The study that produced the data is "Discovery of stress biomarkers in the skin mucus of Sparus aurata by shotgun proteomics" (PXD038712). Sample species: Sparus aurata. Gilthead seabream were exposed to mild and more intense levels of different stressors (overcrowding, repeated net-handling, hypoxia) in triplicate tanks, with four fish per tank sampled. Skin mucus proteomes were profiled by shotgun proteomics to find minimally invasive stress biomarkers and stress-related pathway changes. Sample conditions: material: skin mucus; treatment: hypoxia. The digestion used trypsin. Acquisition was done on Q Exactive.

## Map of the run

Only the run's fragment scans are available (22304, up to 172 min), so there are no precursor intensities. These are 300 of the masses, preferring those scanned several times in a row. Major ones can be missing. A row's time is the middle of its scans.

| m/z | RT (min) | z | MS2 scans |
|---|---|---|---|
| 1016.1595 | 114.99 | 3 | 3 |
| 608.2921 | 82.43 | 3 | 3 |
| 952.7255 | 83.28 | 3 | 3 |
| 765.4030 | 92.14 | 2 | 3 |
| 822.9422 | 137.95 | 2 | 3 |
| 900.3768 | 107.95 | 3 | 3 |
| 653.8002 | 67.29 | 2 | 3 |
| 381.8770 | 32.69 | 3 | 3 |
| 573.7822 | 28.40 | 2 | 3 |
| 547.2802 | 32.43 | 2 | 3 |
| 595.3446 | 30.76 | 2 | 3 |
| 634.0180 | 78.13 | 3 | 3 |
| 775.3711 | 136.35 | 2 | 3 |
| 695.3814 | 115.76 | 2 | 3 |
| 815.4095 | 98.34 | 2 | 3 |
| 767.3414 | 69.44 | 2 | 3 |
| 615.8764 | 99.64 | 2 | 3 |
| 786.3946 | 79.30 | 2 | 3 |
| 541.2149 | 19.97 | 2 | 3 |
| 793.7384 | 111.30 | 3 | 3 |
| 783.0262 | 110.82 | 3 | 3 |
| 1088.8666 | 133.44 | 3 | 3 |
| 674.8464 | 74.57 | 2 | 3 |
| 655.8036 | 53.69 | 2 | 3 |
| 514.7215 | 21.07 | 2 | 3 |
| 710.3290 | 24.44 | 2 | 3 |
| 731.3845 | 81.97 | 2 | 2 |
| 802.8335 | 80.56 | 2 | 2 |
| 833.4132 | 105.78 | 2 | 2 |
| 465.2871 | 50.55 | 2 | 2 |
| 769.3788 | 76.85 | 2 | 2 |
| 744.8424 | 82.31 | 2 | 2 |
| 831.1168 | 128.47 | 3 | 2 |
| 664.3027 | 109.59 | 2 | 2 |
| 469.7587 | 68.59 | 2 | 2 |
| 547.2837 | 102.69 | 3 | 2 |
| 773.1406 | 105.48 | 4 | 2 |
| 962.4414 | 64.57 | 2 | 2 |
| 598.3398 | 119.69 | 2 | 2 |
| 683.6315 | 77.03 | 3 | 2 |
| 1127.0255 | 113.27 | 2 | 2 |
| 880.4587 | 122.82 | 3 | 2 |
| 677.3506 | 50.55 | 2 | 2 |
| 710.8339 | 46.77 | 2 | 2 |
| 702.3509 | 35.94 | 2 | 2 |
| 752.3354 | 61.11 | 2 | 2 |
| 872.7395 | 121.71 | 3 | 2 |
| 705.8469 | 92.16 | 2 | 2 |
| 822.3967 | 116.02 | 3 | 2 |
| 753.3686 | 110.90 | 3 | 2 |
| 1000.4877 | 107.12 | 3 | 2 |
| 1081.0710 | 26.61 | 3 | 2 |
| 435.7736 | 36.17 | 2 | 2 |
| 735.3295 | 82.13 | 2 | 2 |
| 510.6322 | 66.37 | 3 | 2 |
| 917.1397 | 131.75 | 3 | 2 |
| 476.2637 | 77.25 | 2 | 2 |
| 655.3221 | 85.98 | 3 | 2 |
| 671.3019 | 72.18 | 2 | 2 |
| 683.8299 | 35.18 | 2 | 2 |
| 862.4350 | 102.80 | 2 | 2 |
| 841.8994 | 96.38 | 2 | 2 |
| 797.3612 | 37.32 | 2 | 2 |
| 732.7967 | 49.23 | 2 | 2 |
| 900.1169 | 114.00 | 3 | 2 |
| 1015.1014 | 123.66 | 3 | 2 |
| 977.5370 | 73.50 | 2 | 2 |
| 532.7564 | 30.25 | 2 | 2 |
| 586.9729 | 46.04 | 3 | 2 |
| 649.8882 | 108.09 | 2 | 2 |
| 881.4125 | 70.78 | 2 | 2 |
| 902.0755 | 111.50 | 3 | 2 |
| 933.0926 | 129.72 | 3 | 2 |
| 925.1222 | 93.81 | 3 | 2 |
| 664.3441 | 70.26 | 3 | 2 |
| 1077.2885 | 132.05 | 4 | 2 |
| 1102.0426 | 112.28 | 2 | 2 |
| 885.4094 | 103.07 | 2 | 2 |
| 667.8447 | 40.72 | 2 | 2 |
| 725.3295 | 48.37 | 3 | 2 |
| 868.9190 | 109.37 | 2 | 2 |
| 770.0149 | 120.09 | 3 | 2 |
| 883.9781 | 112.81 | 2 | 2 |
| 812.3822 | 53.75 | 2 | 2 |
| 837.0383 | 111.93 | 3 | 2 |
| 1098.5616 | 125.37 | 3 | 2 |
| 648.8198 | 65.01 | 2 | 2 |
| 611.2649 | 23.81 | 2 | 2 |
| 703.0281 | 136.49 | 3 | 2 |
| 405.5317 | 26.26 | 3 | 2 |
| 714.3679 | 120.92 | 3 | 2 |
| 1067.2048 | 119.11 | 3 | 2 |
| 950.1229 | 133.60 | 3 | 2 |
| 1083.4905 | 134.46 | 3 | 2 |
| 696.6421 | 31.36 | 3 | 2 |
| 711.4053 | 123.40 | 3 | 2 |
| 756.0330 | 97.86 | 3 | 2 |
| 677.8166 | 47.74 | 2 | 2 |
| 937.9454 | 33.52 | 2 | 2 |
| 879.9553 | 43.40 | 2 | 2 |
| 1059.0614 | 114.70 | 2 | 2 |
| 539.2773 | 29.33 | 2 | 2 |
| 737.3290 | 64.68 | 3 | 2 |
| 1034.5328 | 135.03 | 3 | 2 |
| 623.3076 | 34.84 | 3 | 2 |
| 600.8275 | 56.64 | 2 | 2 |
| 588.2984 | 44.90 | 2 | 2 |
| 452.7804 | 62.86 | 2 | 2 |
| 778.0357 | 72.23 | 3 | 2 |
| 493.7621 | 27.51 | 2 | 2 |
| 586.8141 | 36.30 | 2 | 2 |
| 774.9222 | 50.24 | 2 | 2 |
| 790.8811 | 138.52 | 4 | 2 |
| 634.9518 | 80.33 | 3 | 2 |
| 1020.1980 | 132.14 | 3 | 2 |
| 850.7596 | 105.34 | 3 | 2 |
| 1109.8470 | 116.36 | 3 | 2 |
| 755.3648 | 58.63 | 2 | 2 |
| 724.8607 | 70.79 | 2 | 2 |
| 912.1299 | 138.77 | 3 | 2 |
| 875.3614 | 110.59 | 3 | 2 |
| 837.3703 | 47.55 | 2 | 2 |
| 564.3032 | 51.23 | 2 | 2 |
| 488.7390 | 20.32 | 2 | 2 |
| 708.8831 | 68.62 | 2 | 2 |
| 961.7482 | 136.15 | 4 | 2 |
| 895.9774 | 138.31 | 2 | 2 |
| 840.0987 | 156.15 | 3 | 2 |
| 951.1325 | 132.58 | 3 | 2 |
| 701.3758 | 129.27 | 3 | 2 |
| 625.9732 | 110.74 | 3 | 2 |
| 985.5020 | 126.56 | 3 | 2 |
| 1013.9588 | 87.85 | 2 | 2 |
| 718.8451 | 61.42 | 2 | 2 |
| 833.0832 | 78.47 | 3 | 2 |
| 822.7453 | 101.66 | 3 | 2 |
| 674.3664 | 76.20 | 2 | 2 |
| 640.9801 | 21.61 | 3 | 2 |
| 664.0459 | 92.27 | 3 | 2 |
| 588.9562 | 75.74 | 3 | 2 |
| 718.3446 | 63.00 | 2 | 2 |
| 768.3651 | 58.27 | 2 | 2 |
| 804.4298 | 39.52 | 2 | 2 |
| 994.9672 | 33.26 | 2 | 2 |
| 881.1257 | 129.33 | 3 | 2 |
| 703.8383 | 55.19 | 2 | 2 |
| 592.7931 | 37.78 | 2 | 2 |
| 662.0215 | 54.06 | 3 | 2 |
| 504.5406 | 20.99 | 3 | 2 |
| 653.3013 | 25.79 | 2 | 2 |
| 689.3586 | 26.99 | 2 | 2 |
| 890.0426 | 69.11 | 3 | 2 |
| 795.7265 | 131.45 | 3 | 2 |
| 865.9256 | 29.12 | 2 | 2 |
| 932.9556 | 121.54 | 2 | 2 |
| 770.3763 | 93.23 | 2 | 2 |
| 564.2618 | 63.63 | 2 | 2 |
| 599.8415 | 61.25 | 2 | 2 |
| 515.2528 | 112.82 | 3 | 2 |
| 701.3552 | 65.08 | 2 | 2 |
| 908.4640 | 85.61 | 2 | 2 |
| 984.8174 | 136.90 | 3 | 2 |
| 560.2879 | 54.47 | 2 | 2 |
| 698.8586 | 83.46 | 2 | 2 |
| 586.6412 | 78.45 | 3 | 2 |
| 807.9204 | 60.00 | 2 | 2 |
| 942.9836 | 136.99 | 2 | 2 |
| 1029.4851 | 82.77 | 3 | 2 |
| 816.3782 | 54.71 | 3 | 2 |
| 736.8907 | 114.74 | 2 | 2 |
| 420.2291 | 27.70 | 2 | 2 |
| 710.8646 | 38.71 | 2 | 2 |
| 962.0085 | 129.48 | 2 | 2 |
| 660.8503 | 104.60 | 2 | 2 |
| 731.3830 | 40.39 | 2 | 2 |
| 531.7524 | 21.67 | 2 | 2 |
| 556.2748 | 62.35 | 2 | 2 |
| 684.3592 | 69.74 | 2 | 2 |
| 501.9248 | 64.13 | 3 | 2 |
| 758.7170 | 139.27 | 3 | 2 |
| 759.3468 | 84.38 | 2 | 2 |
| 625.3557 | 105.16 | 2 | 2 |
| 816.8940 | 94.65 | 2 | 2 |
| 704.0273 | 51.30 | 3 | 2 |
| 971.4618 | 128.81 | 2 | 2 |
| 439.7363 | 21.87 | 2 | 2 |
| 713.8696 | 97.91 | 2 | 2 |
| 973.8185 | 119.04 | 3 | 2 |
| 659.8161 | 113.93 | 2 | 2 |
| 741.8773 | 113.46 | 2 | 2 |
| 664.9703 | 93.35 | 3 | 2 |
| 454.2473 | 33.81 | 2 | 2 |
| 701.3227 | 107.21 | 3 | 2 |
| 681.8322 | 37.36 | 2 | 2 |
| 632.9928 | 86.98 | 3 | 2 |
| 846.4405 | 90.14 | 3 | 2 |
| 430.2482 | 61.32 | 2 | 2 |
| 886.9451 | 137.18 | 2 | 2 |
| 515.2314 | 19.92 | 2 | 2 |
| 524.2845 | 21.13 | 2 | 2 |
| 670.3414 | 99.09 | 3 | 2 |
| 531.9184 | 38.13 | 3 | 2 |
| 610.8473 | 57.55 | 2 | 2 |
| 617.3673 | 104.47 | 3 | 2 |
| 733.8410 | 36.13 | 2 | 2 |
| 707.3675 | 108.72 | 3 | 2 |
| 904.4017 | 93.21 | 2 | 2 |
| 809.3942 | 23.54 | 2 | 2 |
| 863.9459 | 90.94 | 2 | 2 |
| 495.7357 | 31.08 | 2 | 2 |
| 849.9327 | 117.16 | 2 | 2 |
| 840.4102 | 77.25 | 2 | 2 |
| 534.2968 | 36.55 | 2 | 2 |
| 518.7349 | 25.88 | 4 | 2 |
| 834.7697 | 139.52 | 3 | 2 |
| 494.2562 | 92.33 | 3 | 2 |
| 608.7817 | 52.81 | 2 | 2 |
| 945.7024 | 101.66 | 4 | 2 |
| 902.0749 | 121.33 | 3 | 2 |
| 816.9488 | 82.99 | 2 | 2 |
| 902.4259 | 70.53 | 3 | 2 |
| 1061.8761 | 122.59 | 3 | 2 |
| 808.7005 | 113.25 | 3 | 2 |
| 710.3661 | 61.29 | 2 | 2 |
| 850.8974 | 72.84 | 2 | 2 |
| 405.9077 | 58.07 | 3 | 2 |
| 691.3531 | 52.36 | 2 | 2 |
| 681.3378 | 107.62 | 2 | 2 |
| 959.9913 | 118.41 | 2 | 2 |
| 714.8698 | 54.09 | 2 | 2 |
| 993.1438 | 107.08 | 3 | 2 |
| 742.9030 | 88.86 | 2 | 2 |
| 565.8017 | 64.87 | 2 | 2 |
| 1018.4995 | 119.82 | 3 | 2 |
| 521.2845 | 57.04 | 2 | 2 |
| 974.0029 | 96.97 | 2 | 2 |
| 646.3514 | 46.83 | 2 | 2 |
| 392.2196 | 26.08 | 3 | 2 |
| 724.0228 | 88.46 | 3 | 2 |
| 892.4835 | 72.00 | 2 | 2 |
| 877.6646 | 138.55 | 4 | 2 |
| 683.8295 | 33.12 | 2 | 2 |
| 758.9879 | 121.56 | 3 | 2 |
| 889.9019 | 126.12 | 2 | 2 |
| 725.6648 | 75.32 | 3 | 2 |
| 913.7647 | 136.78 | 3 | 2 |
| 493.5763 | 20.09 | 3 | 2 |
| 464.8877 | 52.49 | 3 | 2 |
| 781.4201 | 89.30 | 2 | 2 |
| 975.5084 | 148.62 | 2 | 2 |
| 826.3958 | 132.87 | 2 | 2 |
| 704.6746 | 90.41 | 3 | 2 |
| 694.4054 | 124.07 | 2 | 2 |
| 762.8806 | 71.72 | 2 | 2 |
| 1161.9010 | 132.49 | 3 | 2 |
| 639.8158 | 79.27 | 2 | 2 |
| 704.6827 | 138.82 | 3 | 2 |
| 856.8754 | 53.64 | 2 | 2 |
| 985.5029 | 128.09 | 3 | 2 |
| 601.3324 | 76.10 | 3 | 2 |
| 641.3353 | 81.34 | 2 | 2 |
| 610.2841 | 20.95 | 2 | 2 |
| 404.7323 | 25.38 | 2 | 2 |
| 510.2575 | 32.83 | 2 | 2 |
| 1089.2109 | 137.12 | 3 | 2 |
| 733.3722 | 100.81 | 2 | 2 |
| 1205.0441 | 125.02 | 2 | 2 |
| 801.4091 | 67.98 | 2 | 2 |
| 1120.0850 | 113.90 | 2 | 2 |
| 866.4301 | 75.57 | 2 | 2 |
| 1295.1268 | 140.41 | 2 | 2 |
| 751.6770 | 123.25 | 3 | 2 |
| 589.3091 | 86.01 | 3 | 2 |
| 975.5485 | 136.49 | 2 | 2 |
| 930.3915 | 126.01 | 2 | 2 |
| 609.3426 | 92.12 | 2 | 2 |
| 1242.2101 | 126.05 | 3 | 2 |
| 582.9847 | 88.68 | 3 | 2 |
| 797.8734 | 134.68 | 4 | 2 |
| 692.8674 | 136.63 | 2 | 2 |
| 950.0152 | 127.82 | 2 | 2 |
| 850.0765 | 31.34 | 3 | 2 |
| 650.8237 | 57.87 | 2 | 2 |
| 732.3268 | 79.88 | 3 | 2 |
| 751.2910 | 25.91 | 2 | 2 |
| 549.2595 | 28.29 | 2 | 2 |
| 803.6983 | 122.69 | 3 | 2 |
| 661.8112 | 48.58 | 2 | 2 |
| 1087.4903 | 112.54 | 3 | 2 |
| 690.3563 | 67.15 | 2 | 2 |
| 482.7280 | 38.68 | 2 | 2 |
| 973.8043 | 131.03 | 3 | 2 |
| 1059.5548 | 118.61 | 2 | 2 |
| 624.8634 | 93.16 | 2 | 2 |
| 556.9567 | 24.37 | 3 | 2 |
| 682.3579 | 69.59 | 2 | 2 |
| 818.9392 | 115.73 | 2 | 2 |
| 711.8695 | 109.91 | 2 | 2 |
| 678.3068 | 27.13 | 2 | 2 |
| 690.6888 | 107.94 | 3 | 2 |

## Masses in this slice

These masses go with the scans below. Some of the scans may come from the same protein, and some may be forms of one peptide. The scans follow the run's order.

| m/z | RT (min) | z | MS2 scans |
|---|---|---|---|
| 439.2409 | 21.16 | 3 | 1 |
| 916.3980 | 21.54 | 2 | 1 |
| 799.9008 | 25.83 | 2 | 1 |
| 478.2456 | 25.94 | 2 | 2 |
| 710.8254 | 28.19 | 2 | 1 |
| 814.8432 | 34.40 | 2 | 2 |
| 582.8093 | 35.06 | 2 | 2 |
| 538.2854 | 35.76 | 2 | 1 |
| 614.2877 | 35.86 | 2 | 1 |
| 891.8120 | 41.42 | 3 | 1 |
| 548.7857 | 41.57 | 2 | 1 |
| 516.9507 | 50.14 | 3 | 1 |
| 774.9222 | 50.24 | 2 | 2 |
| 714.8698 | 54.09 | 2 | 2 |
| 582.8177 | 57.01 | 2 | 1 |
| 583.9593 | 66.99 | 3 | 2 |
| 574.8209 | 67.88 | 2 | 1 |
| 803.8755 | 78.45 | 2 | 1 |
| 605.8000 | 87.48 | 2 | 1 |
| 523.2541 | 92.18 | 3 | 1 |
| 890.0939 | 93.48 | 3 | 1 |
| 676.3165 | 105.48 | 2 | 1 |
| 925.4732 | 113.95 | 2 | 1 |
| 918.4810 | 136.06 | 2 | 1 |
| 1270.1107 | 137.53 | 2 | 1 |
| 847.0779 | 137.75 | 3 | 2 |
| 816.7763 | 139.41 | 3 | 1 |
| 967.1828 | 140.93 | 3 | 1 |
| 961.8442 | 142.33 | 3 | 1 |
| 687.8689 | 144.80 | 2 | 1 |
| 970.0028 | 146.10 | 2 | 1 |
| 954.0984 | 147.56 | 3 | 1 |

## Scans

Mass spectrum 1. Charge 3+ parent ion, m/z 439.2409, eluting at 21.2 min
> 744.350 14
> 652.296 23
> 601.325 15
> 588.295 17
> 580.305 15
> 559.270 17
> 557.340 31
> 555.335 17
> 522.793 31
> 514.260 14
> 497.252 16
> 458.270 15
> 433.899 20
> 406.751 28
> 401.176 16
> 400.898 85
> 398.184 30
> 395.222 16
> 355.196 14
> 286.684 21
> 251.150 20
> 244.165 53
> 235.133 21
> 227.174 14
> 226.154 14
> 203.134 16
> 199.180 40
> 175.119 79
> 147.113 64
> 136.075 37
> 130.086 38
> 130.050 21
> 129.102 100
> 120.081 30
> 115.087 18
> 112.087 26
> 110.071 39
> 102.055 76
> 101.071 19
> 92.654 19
Peak annotations: 175.119 -> y1 +R, 286.684 -> y4^2+ +QIR, 458.270 -> y7^2+ +ITE, 522.793 -> y8^2+ +E, 400.898 -> y9^3+ +R, 401.176 -> b3 +DRE, 514.260 -> b4 +I, 744.350 -> b6 +TE, 555.335 -> y4-NH3, 101.071 -> Q immonium, 102.055 -> E immonium, 112.087 -> R-NH3 immonium
Plausible peptides:
1) DREITEQIRR - 0.99
Protein: Uncharacterized LOC115571939 (LOC115571939, A0A671WYR0)

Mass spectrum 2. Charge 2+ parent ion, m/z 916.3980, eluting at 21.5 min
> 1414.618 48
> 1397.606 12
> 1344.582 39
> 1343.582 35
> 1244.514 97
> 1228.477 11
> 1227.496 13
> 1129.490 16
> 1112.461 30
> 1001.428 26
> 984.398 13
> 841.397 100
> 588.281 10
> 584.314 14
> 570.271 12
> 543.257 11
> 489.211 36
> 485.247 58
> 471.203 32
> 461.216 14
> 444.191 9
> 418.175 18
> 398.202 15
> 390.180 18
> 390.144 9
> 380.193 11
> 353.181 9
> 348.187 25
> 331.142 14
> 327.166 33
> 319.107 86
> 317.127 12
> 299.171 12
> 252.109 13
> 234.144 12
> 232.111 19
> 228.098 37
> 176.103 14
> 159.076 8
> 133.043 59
Peak annotations: 234.144 -> y2 +SK, 348.187 -> y3 +N, 485.247 -> y4 +H, 584.314 -> y5 +V, 841.397 -> y7 +PC(cam), 1001.428 -> y8 +C(cam), 1129.490 -> y9 +Q, 1244.514 -> y10 +D, 1343.582 -> y11 +V, 1414.618 -> y12 +A, 159.076 -> b2 +TG, 319.107 -> b3 +C(cam), 418.175 -> b4 +V, 489.211 -> b5 +A, 588.281 -> b6 +V, 984.398 -> y8-NH3, 1112.461 -> y9-NH3, 1227.496 -> y10-NH3, 471.203 -> b5-H2O, 570.271 -> b6-H2O, 390.180 -> a4, 461.216 -> a5, 252.109 -> int(HN), 317.127 -> int(GC(cam)V), 331.142 -> int(C(cam)VA), 133.043 -> C(cam) immonium, 1344.582 -> y11 isotope
Plausible peptides:
1) TGC(cam)VAVDQC(cam)PC(cam)VHNSK - 0.99
Protein: VWFD domain-containing protein (A0A671UB16)

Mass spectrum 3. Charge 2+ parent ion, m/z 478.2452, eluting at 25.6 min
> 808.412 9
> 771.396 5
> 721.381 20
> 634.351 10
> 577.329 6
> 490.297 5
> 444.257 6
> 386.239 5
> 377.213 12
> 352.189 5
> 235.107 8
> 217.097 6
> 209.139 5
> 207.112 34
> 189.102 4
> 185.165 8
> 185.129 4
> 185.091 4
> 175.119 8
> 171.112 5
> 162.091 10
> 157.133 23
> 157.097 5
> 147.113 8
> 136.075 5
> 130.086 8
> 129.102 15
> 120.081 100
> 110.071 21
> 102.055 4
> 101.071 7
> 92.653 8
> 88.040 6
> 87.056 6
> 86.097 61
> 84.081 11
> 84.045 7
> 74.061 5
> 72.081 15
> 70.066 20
Peak annotations: 175.119 -> y1 +R, 377.213 -> y3 +TT, 490.297 -> y4 +I, 577.329 -> y5 +S, 634.351 -> y6 +G, 721.381 -> y7 +S, 808.412 -> y8 +S, 235.107 -> b2 +FS, 352.189 -> y7-H2O^2+, 217.097 -> b2-H2O, 207.112 -> a2, 74.061 -> T immonium, 86.097 -> L/I immonium, 120.081 -> F immonium
Plausible peptides:
1) FSSGSITTR - 0.99
Protein: Keratin 99 (LOC115581206, A0A671TU92) (or a close relative)

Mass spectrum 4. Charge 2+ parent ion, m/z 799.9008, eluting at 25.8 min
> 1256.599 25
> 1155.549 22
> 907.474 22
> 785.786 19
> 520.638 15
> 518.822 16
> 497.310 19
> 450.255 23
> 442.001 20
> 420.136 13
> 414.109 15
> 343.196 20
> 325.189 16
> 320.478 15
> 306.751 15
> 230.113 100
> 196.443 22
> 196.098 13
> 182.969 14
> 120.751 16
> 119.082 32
Peak annotations: 450.255 -> y4, 907.474 -> y8, 1155.549 -> y10 +TM(ox), 1256.599 -> y11 +T, 230.113 -> b2 +TQ, 343.196 -> b3 +I, 325.189 -> b3-H2O
Plausible peptides:
1) TQITTM(ox)QTEVTTTK - 0.90
Protein: POF1B helix-loop-helix domain-containing protein (pof1b, A0A671VT07)

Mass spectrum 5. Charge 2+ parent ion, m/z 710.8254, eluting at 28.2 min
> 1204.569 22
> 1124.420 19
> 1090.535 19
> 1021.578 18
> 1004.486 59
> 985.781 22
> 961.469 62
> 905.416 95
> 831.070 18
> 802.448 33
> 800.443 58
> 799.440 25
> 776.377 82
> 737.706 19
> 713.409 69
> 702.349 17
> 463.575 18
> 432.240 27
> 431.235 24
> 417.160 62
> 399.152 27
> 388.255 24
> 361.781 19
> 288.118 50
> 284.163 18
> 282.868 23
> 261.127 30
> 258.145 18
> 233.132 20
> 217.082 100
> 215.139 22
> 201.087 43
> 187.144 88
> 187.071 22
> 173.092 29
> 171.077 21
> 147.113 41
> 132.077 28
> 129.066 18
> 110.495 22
Peak annotations: 147.113 -> y1 +K, 388.255 -> y3 +LQ, 776.377 -> y7, 905.416 -> y8 +E, 1004.486 -> y9 +V, 1204.569 -> y11 +AE, 217.082 -> b2 +TD, 288.118 -> b3 +A, 417.160 -> b4 +E, 258.145 -> y2-NH3, 399.152 -> b4-H2O, 173.092 -> int(AE-CO), 187.071 -> int(DA), 201.087 -> int(AE)
Plausible peptides:
1) TDAEVEGDSELQK - 0.99
Protein: Lipoxygenase domain-containing protein (LOC115591220, A0A671X1L3)

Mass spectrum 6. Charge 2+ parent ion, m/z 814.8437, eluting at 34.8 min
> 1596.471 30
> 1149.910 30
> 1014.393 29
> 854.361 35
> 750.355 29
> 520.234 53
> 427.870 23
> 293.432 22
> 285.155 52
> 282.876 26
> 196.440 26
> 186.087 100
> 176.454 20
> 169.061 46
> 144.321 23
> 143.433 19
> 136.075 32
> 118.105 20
Peak annotations: 520.234 -> y5, 854.361 -> y8 +GNY, 1014.393 -> y9 +C(cam), 186.087 -> b2 +GQ, 285.155 -> b3 +V, 169.061 -> b2-NH3, 136.075 -> Y immonium
Plausible peptides:
1) GQVC(cam)GLC(cam)GNYDGNSK - 0.90
Protein: VWFD domain-containing protein (A0A671UB16)

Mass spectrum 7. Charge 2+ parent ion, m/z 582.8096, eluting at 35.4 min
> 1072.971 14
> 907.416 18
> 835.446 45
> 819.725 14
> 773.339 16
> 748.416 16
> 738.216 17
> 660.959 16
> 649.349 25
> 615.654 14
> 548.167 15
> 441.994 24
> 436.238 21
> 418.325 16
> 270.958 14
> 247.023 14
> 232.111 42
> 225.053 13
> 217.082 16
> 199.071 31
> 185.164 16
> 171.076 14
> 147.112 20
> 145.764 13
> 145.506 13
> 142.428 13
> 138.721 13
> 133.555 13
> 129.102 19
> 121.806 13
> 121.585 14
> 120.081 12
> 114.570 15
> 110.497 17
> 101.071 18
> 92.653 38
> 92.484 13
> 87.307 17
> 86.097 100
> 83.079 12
Peak annotations: 147.112 -> y1 +K, 436.238 -> y4 +STT, 649.349 -> y6 +NV, 748.416 -> y7 +V, 835.446 -> y8 +S, 217.082 -> b2 +ES, 129.102 -> y1-H2O, 199.071 -> b2-H2O, 86.097 -> L/I immonium
Plausible peptides:
1) ESISVNVSTTK - 0.99
Protein: Uncharacterized LOC115571939 (LOC115571939, A0A671WYR0)

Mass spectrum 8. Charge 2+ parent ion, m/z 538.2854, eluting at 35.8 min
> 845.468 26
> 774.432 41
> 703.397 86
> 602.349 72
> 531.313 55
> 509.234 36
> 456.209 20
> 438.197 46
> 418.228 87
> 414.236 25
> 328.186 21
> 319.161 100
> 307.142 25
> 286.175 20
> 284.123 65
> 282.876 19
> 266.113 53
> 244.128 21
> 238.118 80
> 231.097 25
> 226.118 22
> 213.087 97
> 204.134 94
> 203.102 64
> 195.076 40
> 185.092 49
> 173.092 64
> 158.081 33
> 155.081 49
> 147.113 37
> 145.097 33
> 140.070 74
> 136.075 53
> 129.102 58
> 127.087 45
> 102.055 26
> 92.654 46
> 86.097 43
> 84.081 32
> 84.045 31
Peak annotations: 147.113 -> y1 +K, 204.134 -> y2 +G, 319.161 -> y3 +D, 418.228 -> y4 +V, 531.313 -> y5 +L, 602.349 -> y6 +A, 703.397 -> y7 +T, 774.432 -> y8 +A, 845.468 -> y9 +A, 231.097 -> b2 +ET, 129.102 -> y1-H2O, 414.236 -> y9-H2O^2+, 213.087 -> b2-H2O, 284.123 -> b3-H2O, 456.209 -> b5-H2O, 102.055 -> a1, 203.102 -> a2, 145.097 -> int(TA-CO), 155.081 -> int(TA-H2O), 173.092 -> int(TA), 226.118 -> int(TAA-H2O), 244.128 -> int(TAA), 286.175 -> int(TAL), 328.186 -> int(LVD), 84.045 -> E-H2O immonium, 84.081 -> K-NH3 immonium, 86.097 -> L/I immonium
Plausible peptides:
1) ETAATALVDGK - 0.99
Protein: Uncharacterized oxidoreductase YjmC-like (LOC115587339, A0A671UD72)

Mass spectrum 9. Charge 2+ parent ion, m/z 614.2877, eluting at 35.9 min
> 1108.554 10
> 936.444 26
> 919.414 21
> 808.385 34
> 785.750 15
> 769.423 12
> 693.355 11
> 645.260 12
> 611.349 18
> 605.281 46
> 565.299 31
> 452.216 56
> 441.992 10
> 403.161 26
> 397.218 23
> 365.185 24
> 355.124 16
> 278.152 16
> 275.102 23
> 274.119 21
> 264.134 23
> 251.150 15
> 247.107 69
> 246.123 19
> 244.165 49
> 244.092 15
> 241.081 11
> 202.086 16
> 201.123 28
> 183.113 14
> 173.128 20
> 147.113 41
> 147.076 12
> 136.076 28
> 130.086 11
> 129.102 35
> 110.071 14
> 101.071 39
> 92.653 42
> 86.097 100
Peak annotations: 147.113 -> y1 +K, 278.152 -> y2 +M, 365.185 -> y3 +S, 452.216 -> y4 +S, 565.299 -> y5 +L, 693.355 -> y6 +Q, 808.385 -> y7 +D, 936.444 -> y8 +Q, 129.102 -> y1-H2O, 130.086 -> y1-NH3, 919.414 -> y8-NH3, 274.119 -> b2-H2O, 275.102 -> b2-NH3, 403.161 -> b3-NH3, 645.260 -> b5-H2O, 101.071 -> a1, 264.134 -> a2, 605.281 -> p-H2O^2+, 173.128 -> int(LS-CO), 183.113 -> int(LS-H2O), 201.123 -> int(LS), 244.092 -> int(QD), 86.097 -> L/I immonium, 136.076 -> Y immonium
Plausible peptides:
1) QYQDQLSSMK - 0.99
Protein: POF1B helix-loop-helix domain-containing protein (pof1b, A0A671VT07)

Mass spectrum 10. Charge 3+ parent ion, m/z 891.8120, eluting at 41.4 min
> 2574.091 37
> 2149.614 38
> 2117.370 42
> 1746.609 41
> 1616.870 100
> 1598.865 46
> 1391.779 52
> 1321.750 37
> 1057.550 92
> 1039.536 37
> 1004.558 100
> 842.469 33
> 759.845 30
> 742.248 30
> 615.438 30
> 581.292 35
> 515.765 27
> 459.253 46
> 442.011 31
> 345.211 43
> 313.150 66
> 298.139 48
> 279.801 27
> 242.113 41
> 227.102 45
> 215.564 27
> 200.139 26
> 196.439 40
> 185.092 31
Peak annotations: 345.211 -> y3 +PTK, 1004.558 -> y9, 1616.870 -> y15, 459.253 -> b5, 1057.550 -> b11, 1598.865 -> y15-H2O, 242.113 -> b3-H2O, 313.150 -> b4-H2O, 1039.536 -> b11-H2O, 200.139 -> int(AK), 227.102 -> int(PE), 298.139 -> int(APE)
Plausible peptides:
1) GTTAKPVETTAPEATTLTVETTKPTK - 0.60
Protein: VWFD domain-containing protein (A0A671UB16), if the peptide is right

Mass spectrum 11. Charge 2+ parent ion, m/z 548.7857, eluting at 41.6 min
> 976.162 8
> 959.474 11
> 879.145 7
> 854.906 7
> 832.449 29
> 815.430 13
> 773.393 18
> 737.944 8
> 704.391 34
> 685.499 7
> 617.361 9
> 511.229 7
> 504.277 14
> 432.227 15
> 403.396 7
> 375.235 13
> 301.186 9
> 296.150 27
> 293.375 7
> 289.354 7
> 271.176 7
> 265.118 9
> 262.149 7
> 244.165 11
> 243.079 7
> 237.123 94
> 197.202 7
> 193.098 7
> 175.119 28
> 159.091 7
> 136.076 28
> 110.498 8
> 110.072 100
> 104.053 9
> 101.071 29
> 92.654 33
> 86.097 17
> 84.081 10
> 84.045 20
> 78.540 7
Peak annotations: 175.119 -> y1 +R, 262.149 -> y2 +S, 375.235 -> y3 +I, 504.277 -> y4 +E, 617.361 -> y5 +L, 704.391 -> y6 +S, 832.449 -> y7 +Q, 265.118 -> b2 +TY, 815.430 -> y7-NH3, 237.123 -> a2, 84.045 -> E-H2O immonium, 86.097 -> L/I immonium, 101.071 -> Q immonium, 136.076 -> Y immonium
Plausible peptides:
1) TYQSLEISR - 0.99
Protein: Keratin 99 (LOC115581206, A0A671TU92) (or a close relative)
Likely interfering peptide: HWGGNIMGPK (2+), giving 244.165 -> y2, 301.186 -> y3, 432.227 -> y4, 773.393 -> y8, 959.474 -> y9

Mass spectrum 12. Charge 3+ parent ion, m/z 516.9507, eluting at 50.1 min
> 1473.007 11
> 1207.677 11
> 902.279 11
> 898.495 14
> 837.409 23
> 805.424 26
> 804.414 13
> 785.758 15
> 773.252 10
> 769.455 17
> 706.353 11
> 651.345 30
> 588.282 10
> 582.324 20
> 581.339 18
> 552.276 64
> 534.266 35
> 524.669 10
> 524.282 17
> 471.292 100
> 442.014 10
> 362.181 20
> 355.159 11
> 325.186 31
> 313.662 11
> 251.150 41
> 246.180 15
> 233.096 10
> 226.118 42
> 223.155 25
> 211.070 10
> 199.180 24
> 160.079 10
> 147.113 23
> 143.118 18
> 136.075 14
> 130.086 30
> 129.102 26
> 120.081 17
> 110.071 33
Peak annotations: 147.113 -> y1 +K, 246.180 -> y2 +V, 471.292 -> y4 +PQ, 769.455 -> y7 +GLQ, 898.495 -> y8 +E, 251.150 -> b2 +HL, 552.276 -> b5 +ETA, 651.345 -> b6 +V, 837.409 -> b8 +EG, 129.102 -> y1-H2O, 130.086 -> y1-NH3, 582.324 -> y5-NH3, 362.181 -> b3-H2O, 534.266 -> b5-H2O, 223.155 -> a2, 524.282 -> a5, 226.118 -> int(QP), 325.186 -> int(PQV), 110.071 -> H immonium
Plausible peptides:
1) HLETAVEGLQPQVK - 0.99
Protein: Uncharacterized LOC115571939 (LOC115571939, A0A671WYR0)

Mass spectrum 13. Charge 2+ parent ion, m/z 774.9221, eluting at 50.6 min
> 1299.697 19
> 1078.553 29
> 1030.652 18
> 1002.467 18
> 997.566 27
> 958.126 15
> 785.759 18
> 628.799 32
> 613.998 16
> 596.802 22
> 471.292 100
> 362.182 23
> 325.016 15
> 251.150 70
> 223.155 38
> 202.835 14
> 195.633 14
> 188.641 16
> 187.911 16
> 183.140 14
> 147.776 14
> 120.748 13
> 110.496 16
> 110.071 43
Peak annotations: 471.292 -> y4, 997.566 -> y9, 251.150 -> b2 +HL, 1078.553 -> b10, 362.182 -> b3-H2O, 223.155 -> a2, 110.071 -> H immonium
Plausible peptides:
1) HLETAVEGLQPQVK - 0.60
Protein: Uncharacterized LOC115571939 (LOC115571939, A0A671WYR0), if the peptide is right

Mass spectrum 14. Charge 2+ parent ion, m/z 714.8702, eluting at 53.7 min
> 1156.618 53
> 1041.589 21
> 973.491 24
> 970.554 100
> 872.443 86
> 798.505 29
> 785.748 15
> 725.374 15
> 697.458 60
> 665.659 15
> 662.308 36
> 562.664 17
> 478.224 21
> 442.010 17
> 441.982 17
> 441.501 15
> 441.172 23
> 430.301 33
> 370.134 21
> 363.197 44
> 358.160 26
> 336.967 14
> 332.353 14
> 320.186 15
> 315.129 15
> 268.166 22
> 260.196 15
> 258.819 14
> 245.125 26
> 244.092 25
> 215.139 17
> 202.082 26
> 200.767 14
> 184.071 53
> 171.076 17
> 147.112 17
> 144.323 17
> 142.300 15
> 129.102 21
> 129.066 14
Peak annotations: 147.112 -> y1 +K, 430.301 -> y4 +LAV, 697.458 -> y7 +PAV, 798.505 -> y8 +T, 970.554 -> y10 +GD, 1041.589 -> y11 +A, 1156.618 -> y12 +D, 202.082 -> b3 +GSG, 129.102 -> y1-H2O, 184.071 -> b3-H2O, 370.134 -> b5-H2O, 441.172 -> b6-H2O, 129.066 -> int(GA), 244.092 -> int(GAD), 268.166 -> int(PAV), 315.129 -> int(GADA)
Plausible peptides:
1) GSGADAGDTPAVLAVK - 0.99
Protein: Delta-aminolevulinic acid dehydratase (ALAD, A0A671XVW2)
Likely interfering peptide: IEDVTPIPSDSTR (2+), giving 358.160 -> b3, 363.197 -> y3, 478.224 -> y4, 662.308 -> y6, 872.443 -> y8, 973.491 -> y9

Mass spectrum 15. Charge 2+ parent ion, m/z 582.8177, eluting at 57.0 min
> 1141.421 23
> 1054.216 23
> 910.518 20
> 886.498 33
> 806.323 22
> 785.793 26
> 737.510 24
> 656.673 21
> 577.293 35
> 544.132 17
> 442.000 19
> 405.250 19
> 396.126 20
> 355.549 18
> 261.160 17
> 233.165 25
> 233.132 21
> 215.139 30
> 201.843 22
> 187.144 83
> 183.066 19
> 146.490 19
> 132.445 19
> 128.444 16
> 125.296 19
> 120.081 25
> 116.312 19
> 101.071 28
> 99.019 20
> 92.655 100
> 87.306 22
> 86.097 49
Peak annotations: 577.293 -> y7, 215.139 -> b2 +TI, 886.498 -> y10-CH4SO, 187.144 -> a2, 86.097 -> L/I immonium
Plausible peptides:
1) TIM(ox)LLGATGSGK - 0.60
Protein: Uncharacterized LOC115571939 (LOC115571939, A0A671WYR0), if the peptide is right

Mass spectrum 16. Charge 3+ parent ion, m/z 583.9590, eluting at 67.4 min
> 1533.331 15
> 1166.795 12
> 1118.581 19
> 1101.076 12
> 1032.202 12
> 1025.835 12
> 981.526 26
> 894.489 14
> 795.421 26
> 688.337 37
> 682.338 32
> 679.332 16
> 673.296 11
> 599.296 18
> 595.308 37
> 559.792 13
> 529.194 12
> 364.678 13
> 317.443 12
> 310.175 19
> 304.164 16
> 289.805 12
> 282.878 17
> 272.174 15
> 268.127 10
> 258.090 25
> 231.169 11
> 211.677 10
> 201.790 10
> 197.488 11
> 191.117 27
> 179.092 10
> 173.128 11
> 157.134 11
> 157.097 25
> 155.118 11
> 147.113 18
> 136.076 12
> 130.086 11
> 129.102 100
Peak annotations: 147.113 -> y1 +K, 310.175 -> y2 +Y, 595.308 -> y5 +PST, 682.338 -> y6 +S, 795.421 -> y7 +I, 894.489 -> y8 +V, 981.526 -> y9 +S, 1118.581 -> y10 +H, 559.792 -> y10^2+, 688.337 -> y12^2+ +PC(cam), 157.097 -> b2 +GV, 304.164 -> b3 +F, 130.086 -> y1-NH3, 679.332 -> y12-H2O^2+, 129.102 -> a2, 258.090 -> int(PC(cam)), 136.076 -> Y immonium
Plausible peptides:
1) GVFAPC(cam)HSVISPSTYK - 0.99
Protein: VWFD domain-containing protein (A0A671UB16)

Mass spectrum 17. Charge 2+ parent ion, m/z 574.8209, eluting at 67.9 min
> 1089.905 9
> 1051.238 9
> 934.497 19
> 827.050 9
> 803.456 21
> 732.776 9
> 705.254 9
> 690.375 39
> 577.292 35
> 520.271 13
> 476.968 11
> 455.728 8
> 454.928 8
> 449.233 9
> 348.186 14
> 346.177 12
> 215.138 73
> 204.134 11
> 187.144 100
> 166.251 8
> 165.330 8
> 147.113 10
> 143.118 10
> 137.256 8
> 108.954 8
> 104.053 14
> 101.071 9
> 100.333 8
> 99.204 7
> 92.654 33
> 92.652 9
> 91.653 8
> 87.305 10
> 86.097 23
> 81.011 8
Peak annotations: 147.113 -> y1 +K, 204.134 -> y2 +G, 348.186 -> y4 +GS, 449.233 -> y5 +T, 520.271 -> y6 +A, 577.292 -> y7 +G, 690.375 -> y8 +L, 803.456 -> y9 +L, 934.497 -> y10 +M, 215.138 -> b2 +TI, 346.177 -> b3 +M, 187.144 -> a2, 86.097 -> L/I immonium, 104.053 -> M immonium
Plausible peptides:
1) TIMLLGATGSGK - 0.99
Protein: Uncharacterized LOC115571939 (LOC115571939, A0A671WYR0)

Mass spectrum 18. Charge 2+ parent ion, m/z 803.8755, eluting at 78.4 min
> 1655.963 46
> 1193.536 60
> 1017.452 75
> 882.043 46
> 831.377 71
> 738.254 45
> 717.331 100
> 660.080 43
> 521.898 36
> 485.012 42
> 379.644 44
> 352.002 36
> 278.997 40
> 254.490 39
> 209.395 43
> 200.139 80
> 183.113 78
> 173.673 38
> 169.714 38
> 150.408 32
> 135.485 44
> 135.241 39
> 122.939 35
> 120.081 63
Peak annotations: 717.331 -> y6, 831.377 -> y7 +N, 1017.452 -> y8 +W, 200.139 -> a2, 120.081 -> F immonium
Plausible peptides:
1) QVFSQWNPGC(cam)VER - 0.90
Protein: RNA-binding protein 47 (RBM47, A0A671X9A6)

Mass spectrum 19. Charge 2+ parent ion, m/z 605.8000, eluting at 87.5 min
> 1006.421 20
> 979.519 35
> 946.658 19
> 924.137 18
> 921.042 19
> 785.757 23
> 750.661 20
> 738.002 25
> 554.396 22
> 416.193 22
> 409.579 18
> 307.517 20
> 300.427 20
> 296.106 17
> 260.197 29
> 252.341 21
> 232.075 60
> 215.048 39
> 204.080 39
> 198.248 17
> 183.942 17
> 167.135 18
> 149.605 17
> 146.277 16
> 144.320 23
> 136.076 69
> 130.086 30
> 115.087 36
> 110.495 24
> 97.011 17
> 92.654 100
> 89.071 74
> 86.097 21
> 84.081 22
Peak annotations: 260.197 -> y2 +IK, 979.519 -> y8, 232.075 -> b2 +AC(cam), 130.086 -> y1-NH3, 204.080 -> a2, 84.081 -> K-NH3 immonium, 86.097 -> L/I immonium, 136.076 -> Y immonium
Plausible peptides:
1) AC(cam)YAEGWLIK - 0.60
Protein: Glycine cleavage system H protein (gcshb, A0A671XL15), if the peptide is right

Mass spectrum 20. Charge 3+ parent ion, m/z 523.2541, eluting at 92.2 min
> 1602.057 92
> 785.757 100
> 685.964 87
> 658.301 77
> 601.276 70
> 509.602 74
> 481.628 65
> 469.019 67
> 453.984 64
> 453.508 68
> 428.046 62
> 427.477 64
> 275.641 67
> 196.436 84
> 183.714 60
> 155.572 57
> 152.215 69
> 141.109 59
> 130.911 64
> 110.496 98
Peak annotations: 275.641 -> y4^2+, 601.276 -> b6
Plausible peptides:
1) NAVVC(cam)GFNVGC(cam)RSK - 0.60
Protein: THAP-type domain-containing protein (A0A671TXC6), if the peptide is right

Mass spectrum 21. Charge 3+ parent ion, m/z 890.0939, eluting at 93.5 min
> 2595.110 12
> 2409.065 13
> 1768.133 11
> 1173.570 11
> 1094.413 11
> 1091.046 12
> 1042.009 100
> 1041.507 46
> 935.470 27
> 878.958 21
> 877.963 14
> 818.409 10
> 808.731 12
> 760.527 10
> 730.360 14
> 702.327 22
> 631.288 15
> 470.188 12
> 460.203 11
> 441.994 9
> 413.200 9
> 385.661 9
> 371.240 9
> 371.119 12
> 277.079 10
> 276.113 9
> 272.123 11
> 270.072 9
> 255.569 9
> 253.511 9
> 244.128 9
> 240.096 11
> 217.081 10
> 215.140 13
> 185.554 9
Peak annotations: 877.963 -> y14^2+, 935.470 -> y15^2+ +D, 1041.507 -> y17^2+ +PD, 1091.046 -> y18^2+ +V, 217.081 -> b2 +SE, 371.119 -> b4-H2O, 470.188 -> b5-H2O, 272.123 -> int(DGV), 1042.009 -> y17^2+ isotope
Plausible peptides:
1) SEDGVVPDDLTPEEQQELENIRR - 0.60
Protein: Cytohesin 1a (CYTH1, A0A671YRR8), if the peptide is right

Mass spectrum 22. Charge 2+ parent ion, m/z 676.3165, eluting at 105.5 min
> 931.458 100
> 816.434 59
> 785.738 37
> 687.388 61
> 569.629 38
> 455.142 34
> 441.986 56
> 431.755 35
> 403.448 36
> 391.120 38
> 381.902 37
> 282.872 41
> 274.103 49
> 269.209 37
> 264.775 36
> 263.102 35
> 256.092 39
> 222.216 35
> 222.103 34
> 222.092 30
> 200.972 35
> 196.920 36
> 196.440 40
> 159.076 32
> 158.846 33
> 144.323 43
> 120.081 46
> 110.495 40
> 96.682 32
Peak annotations: 687.388 -> y5, 816.434 -> y6 +E, 931.458 -> y7 +D, 159.076 -> b2 +TG, 274.103 -> b3 +D, 256.092 -> b3-H2O, 120.081 -> F immonium
Plausible peptides:
1) TGDFDELNVWR - 0.99
Protein: Pentraxin family member (LOC115576428, A0A671X3E5)

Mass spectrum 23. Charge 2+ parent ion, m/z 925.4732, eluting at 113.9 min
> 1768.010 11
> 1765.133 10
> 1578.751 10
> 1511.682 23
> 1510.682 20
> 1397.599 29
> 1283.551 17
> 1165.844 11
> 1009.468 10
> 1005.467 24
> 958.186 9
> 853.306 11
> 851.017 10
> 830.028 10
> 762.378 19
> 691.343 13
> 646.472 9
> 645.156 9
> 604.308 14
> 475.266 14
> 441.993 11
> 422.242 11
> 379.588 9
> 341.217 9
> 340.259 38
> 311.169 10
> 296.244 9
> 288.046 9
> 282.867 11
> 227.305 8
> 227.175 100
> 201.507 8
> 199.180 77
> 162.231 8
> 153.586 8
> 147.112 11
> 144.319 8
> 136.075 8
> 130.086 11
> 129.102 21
Peak annotations: 147.112 -> y1 +K, 475.266 -> y4 +WAA, 604.308 -> y5 +E, 691.343 -> y6 +S, 762.378 -> y7 +A, 1005.467 -> y9 +DQ, 1283.551 -> y11 +DY, 1397.599 -> y12 +N, 1510.682 -> y13 +L, 227.175 -> b2 +LI, 340.259 -> b3 +I, 129.102 -> y1-H2O, 130.086 -> y1-NH3, 199.180 -> a2, 341.217 -> int(ILN), 136.075 -> Y immonium, 1511.682 -> y13 isotope
Plausible peptides:
1) LIILNDYDQASEWAAK - 0.99
Protein: Glucosamine-6-phosphate isomerase (GNPDA1, A0A671WXN5)

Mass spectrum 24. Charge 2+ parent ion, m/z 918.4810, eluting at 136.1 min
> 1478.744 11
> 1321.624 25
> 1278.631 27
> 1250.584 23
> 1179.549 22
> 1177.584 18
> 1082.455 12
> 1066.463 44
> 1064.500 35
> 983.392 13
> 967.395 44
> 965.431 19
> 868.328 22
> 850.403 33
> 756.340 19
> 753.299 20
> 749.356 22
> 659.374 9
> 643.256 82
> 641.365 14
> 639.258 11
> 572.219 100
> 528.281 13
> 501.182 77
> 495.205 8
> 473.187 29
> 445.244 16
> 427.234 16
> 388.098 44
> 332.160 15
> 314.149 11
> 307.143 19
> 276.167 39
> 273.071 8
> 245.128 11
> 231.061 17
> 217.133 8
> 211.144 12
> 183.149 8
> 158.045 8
Peak annotations: 276.167 -> y2 +TR, 749.356 -> y7, 850.403 -> y8 +T, 965.431 -> y9 +D, 1064.500 -> y10 +V, 1177.584 -> y11 +I, 1278.631 -> y12 +T, 1478.744 -> y14 +SL, 211.144 -> b2 +IP, 445.244 -> b4 +FS, 659.374 -> b6 +LT, 427.234 -> b4-H2O, 641.365 -> b6-H2O, 183.149 -> a2, 314.149 -> int(PFS-H2O), 332.160 -> int(PFS)
Plausible peptides:
1) IPFSLTIVDTPGFGDTR - 0.99
Protein: Uncharacterized LOC115571939 (LOC115571939, A0A671WYR0)

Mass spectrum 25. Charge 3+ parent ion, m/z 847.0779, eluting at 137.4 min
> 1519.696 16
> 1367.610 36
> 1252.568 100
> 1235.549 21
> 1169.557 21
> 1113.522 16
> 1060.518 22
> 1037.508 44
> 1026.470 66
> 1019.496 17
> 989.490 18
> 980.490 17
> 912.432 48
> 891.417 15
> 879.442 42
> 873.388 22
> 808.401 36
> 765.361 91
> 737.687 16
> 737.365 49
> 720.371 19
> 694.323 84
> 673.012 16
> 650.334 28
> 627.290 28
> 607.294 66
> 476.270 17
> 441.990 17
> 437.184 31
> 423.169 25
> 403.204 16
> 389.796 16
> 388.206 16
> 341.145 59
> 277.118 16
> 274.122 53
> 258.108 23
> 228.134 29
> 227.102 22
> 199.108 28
Peak annotations: 403.204 -> y3 +NNR, 607.294 -> y5 +GF, 694.323 -> y6 +S, 765.361 -> y7 +A, 912.432 -> y8 +F, 1026.470 -> y9 +N, 1252.568 -> y11 +PE, 989.490 -> b9, 1060.518 -> b10 +A, 1235.549 -> y11-NH3, 873.388 -> b8-NH3, 199.108 -> int(PE-CO), 227.102 -> int(PE), 228.134 -> int(NL), 341.145 -> int(NPE)
Plausible peptides:
1) VANLGQC(cam)FVAINPENFASGFNNR - 0.90
Protein: Uncharacterized oxidoreductase YjmC-like (LOC115587339, A0A671UD72)
Likely interfering peptide: LC(cam)YVALDFEQEMGTAASSSSLEK (3+), giving 274.122 -> b2, 437.184 -> b3, 476.270 -> y4, 650.334 -> y6, 720.371 -> b6, 737.365 -> y7, 808.401 -> y8, 879.442 -> y9, 980.490 -> y10, 1037.508 -> y11

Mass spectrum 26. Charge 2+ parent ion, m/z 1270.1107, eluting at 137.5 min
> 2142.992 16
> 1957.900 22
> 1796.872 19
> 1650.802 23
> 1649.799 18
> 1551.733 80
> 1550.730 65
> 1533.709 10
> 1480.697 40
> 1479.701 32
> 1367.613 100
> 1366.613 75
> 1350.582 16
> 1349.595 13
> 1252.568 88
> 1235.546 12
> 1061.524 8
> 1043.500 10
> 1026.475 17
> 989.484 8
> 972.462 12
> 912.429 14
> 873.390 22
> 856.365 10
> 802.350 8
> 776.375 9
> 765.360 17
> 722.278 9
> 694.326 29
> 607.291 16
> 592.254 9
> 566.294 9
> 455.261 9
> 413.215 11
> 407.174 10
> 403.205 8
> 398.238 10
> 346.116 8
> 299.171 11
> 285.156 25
The same neutral mass as scan 25, in a different charge state and at about the same time. Shared peaks include scan 25's b9, y3, y5, y6, y7, y8, y9 and y11.
Peak annotations: 403.205 -> y3 +NNR, 607.291 -> y5 +GF, 694.326 -> y6 +S, 765.360 -> y7 +A, 912.429 -> y8 +F, 1026.475 -> y9 +N, 1252.568 -> y11 +PE, 1366.613 -> y12 +N, 1479.701 -> y13 +I, 1550.730 -> y14 +A, 1649.799 -> y15 +V, 1796.872 -> y16 +F, 285.156 -> b3 +VAN, 398.238 -> b4 +L, 455.261 -> b5 +G, 989.484 -> b9, 1235.546 -> y11-NH3, 1349.595 -> y12-NH3, 1533.709 -> y14-NH3, 566.294 -> b6-NH3, 873.390 -> b8-NH3, 972.462 -> b9-NH3, 1043.500 -> b10-NH3, 299.171 -> int(ANL), 346.116 -> int(GQC(cam)), 407.174 -> int(C(cam)FV), 413.215 -> int(NLGQ), 1367.613 -> y12 isotope, 1480.697 -> y13 isotope, 1551.733 -> y14 isotope, 1650.802 -> y15 isotope
Plausible peptides:
1) VANLGQC(cam)FVAINPENFASGFNNR - 0.99
Protein: Uncharacterized oxidoreductase YjmC-like (LOC115587339, A0A671UD72)

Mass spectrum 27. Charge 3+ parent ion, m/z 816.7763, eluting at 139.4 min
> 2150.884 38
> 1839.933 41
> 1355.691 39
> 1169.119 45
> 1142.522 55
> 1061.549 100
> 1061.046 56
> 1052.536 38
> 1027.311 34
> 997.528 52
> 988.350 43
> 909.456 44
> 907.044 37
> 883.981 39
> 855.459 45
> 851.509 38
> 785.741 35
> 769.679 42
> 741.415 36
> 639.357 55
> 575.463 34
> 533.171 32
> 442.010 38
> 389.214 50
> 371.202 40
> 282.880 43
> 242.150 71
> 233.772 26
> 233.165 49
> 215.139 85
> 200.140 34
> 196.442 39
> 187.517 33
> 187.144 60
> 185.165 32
Peak annotations: 389.214 -> y3 +QNK, 639.357 -> y5 +HL, 851.509 -> y7 +IV, 1061.046 -> y17^2+, 215.139 -> b2 +LT, 371.202 -> y3-H2O, 1052.536 -> y17-NH3^2+, 187.144 -> a2, 1061.549 -> y17^2+ isotope
Plausible peptides:
1) LTIQDLIERQEEEIVHLQNK - 0.90
Protein: Uncharacterized LOC115571939 (LOC115571939, A0A671WYR0)

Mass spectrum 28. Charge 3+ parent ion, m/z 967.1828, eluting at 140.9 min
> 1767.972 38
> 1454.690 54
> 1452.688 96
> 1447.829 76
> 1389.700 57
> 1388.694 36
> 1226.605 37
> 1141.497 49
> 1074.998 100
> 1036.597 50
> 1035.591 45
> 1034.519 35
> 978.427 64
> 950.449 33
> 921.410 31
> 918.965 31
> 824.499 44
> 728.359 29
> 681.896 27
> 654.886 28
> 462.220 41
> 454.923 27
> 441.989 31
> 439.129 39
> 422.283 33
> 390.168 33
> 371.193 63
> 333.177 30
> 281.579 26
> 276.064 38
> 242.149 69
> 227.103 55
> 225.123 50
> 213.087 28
Peak annotations: 333.177 -> y3 +GEK, 462.220 -> y4 +E, 950.449 -> y8, 1226.605 -> y10 +YI, 1452.688 -> y12 +PE, 242.149 -> b2 +LQ, 371.193 -> b3 +E, 824.499 -> b7, 1035.591 -> b9 +PN, 1447.829 -> b13, 1388.694 -> y12-CH4SO, 225.123 -> b2-NH3, 390.168 -> int(PEY), 1036.597 -> b9 isotope, 1389.700 -> y12-CH4SO isotope
Plausible peptides:
1) LQEIALRPNPLTTPEYIDM(ox)LIEGEK - 0.90
Protein: Uncharacterized LOC115571939 (LOC115571939, A0A671WYR0)

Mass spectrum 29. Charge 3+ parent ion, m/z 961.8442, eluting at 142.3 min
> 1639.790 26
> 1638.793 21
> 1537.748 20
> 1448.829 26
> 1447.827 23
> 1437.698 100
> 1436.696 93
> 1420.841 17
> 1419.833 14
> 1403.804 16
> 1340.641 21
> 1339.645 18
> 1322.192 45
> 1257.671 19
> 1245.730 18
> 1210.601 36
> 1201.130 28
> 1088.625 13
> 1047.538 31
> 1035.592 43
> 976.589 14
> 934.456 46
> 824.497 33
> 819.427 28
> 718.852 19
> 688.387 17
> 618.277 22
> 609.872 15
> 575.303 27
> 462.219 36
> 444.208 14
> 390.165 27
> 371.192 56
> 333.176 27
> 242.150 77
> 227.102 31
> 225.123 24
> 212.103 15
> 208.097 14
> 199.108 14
Against scan 28, this peptide measures about 16.02 Da lighter. Recurring here: scan 28's b2, b3, b7, b9, b13, y3 and y4. Shifted by that mass: scan 28's y10 to 1210.601, y12 to 1436.696.
Peak annotations: 333.176 -> y3 +GEK, 462.219 -> y4 +E, 575.303 -> y5 +I, 688.387 -> y6 +L, 819.427 -> y7 +M, 934.456 -> y8 +D, 1047.538 -> y9 +I, 1210.601 -> y10 +Y, 1339.645 -> y11 +E, 1436.696 -> y12 +P, 718.852 -> y12^2+, 1537.748 -> y13 +T, 1638.793 -> y14 +T, 242.150 -> b2 +LQ, 371.192 -> b3 +E, 824.497 -> b7, 1035.592 -> b9 +PN, 1245.730 -> b11 +PL, 1447.827 -> b13 +TT, 444.208 -> y4-H2O, 225.123 -> b2-NH3, 1419.833 -> a13, 199.108 -> int(TP), 212.103 -> int(PN), 227.102 -> int(PE), 390.165 -> int(PEY), 618.277 -> int(PEYID), 1340.641 -> y11 isotope, 1420.841 -> a13 isotope, 1437.698 -> y12 isotope, 1448.829 -> b13 isotope, 1639.790 -> y14 isotope
Plausible peptides:
1) LQEIALRPNPLTTPEYIDMLIEGEK - 0.99
Protein: Uncharacterized LOC115571939 (LOC115571939, A0A671WYR0)

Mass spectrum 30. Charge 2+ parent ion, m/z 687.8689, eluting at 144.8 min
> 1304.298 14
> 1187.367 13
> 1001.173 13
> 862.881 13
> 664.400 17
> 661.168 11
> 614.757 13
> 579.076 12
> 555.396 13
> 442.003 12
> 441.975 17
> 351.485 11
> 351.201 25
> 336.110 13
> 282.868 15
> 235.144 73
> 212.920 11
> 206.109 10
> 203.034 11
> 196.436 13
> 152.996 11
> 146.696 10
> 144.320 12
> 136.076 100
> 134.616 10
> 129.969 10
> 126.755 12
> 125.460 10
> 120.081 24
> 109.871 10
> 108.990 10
Peak annotations: 351.201 -> y3 +FGK, 664.400 -> y6 +LSI, 235.144 -> a2, 120.081 -> F immonium, 136.076 -> Y immonium
Plausible peptides:
1) YVFDSVLSIFGK - 0.60
Protein: Uncharacterized LOC115571939 (LOC115571939, A0A671WYR0), if the peptide is right

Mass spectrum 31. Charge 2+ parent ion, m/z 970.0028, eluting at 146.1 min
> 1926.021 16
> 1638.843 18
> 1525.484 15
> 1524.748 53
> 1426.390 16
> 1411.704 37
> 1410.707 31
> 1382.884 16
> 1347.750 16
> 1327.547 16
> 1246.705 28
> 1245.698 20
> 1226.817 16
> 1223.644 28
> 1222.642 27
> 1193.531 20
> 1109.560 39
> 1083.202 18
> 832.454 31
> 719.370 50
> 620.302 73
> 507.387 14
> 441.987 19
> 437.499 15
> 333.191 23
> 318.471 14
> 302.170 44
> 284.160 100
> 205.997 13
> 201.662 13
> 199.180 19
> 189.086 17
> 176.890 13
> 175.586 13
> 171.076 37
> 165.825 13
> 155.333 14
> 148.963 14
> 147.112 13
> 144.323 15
Peak annotations: 147.112 -> y1 +K, 333.191 -> y2 +W, 620.302 -> y5 +GTE, 719.370 -> y6 +V, 832.454 -> y7 +I, 1109.560 -> y9 +NY, 1222.642 -> y10 +I, 1410.707 -> y12 +GM, 1524.748 -> y13 +N, 189.086 -> b2 +ST, 302.170 -> b3 +L, 171.076 -> b2-H2O, 284.160 -> b3-H2O, 1223.644 -> y10 isotope, 1411.704 -> y12 isotope
Plausible peptides:
1) STLINGMINYIVGTEWK - 0.99
Protein: Uncharacterized LOC115571939 (LOC115571939, A0A671WYR0)

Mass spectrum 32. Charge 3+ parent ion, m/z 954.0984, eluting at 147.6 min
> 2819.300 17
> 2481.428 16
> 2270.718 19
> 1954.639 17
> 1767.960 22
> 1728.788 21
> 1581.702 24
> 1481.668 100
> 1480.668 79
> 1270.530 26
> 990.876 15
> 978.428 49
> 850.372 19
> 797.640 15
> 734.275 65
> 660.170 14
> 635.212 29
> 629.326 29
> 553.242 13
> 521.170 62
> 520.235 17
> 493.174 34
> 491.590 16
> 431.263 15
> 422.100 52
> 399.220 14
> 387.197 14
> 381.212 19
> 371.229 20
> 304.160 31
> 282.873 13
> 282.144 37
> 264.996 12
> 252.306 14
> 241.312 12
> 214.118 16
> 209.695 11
Peak annotations: 304.160 -> y2 +ER, 520.235 -> y4 +SE, 850.372 -> y7 +C(cam)GL, 978.428 -> y9 +GA, 1270.530 -> y11 +EY, 1480.668 -> y13 +PL, 1581.702 -> y14 +T, 1728.788 -> y15 +F, 422.100 -> b3 +C(pyrocam)DY, 521.170 -> b4 +V, 635.212 -> b5 +N, 734.275 -> b6 +V, 493.174 -> a4, 214.118 -> int(VN), 399.220 -> int(VPTT), 1481.668 -> y13 isotope
Plausible peptides:
1) C(pyrocam)DYVNVPTTVFTPLEYGAC(cam)GLSEER - 0.70
Protein: thioredoxin-disulfide reductase (NADPH) (TXNRD3, A0A671V0E3), if the peptide is right

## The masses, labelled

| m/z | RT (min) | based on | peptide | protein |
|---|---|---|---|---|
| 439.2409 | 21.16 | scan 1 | DREITEQIRR | Uncharacterized LOC115571939 (A0A671WYR0) |
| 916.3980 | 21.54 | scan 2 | TGC(cam)VAVDQC(cam)PC(cam)VHNSK | VWFD domain-containing protein (A0A671UB16) |
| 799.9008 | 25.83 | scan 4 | TQITTM(ox)QTEVTTTK | pof1b |
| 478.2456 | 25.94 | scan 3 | FSSGSITTR | Keratin 99 (A0A671TU92) (or a close relative) |
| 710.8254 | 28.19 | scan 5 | TDAEVEGDSELQK | Lipoxygenase domain-containing protein (A0A671X1L3) |
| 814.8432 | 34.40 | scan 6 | GQVC(cam)GLC(cam)GNYDGNSK | VWFD domain-containing protein (A0A671UB16) |
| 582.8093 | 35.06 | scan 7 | ESISVNVSTTK | Uncharacterized LOC115571939 (A0A671WYR0) |
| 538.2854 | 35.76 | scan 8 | ETAATALVDGK | Uncharacterized oxidoreductase YjmC-like (A0A671UD72) |
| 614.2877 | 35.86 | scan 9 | QYQDQLSSMK | pof1b |
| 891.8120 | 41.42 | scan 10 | GTTAKPVETTAPEATTLTVETTKPTK (uncertain) | VWFD domain-containing protein (A0A671UB16), if the peptide is right |
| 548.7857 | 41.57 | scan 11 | TYQSLEISR | Keratin 99 (A0A671TU92) (or a close relative) |
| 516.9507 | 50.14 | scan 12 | HLETAVEGLQPQVK | Uncharacterized LOC115571939 (A0A671WYR0) |
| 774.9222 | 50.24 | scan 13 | HLETAVEGLQPQVK (uncertain) | Uncharacterized LOC115571939 (A0A671WYR0), if the peptide is right |
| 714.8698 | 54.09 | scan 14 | GSGADAGDTPAVLAVK | ALAD |
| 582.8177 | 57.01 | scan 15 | TIM(ox)LLGATGSGK (uncertain) | Uncharacterized LOC115571939 (A0A671WYR0), if the peptide is right |
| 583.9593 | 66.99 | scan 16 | GVFAPC(cam)HSVISPSTYK | VWFD domain-containing protein (A0A671UB16) |
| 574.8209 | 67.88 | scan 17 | TIMLLGATGSGK | Uncharacterized LOC115571939 (A0A671WYR0) |
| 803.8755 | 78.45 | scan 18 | QVFSQWNPGC(cam)VER | RBM47 |
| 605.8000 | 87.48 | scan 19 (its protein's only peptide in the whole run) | AC(cam)YAEGWLIK (uncertain) | gcshb, if the peptide is right (rests on one peptide) |
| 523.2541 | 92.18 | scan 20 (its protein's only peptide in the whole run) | NAVVC(cam)GFNVGC(cam)RSK (uncertain) | THAP-type domain-containing protein (A0A671TXC6), if the peptide is right (rests on one peptide) |
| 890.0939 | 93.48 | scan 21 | SEDGVVPDDLTPEEQQELENIRR (uncertain) | CYTH1, if the peptide is right |
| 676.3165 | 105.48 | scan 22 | TGDFDELNVWR | Pentraxin family member (A0A671X3E5) |
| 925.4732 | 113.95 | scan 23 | LIILNDYDQASEWAAK | GNPDA1 |
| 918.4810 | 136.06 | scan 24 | IPFSLTIVDTPGFGDTR | Uncharacterized LOC115571939 (A0A671WYR0) |
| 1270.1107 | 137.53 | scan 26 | VANLGQC(cam)FVAINPENFASGFNNR | Uncharacterized oxidoreductase YjmC-like (A0A671UD72) |
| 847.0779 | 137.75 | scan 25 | VANLGQC(cam)FVAINPENFASGFNNR | Uncharacterized oxidoreductase YjmC-like (A0A671UD72) |
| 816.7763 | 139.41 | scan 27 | LTIQDLIERQEEEIVHLQNK | Uncharacterized LOC115571939 (A0A671WYR0) |
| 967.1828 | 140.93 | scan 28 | LQEIALRPNPLTTPEYIDM(ox)LIEGEK | Uncharacterized LOC115571939 (A0A671WYR0) |
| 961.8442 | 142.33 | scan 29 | LQEIALRPNPLTTPEYIDMLIEGEK | Uncharacterized LOC115571939 (A0A671WYR0) |
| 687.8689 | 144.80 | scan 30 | YVFDSVLSIFGK (uncertain) | Uncharacterized LOC115571939 (A0A671WYR0), if the peptide is right |
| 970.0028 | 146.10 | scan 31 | STLINGMINYIVGTEWK | Uncharacterized LOC115571939 (A0A671WYR0) |
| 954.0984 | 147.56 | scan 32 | C(pyrocam)DYVNVPTTVFTPLEYGAC(cam)GLSEER (uncertain) | TXNRD3, if the peptide is right |

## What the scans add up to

- Scans 1, 7, 12, 17, 24, 27, 28, 29 and 31: 8 peptides of Uncharacterized LOC115571939 (LOC115571939, A0A671WYR0). These scans cover residues 695-705, 759-787, 824-840, 845-854, 1007-1020, 1149-1168 and 1183-1207 of its 1270 residues. Scans 13, 15 and 30 may belong here too.
- Scans 2, 6 and 16: 3 peptides of VWFD domain-containing protein (A0A671UB16). These scans cover residues 285-300, 521-536 and 905-919 of its 1468 residues. Scan 10 may belong here too.
- Scans 3 and 11: 2 peptides of Keratin 99 (LOC115581206, A0A671TU92). These scans cover residues 120-128 and 389-397 of its 524 residues.
- Scans 4 and 9: 2 peptides of POF1B helix-loop-helix domain-containing protein (pof1b, A0A671VT07). These scans cover residues 212-221 and 233-246 of its 348 residues.
- Scans 8, 25 and 26: 2 peptides of Uncharacterized oxidoreductase YjmC-like (LOC115587339, A0A671UD72). These scans cover residues 75-85 and 269-291 of its 362 residues.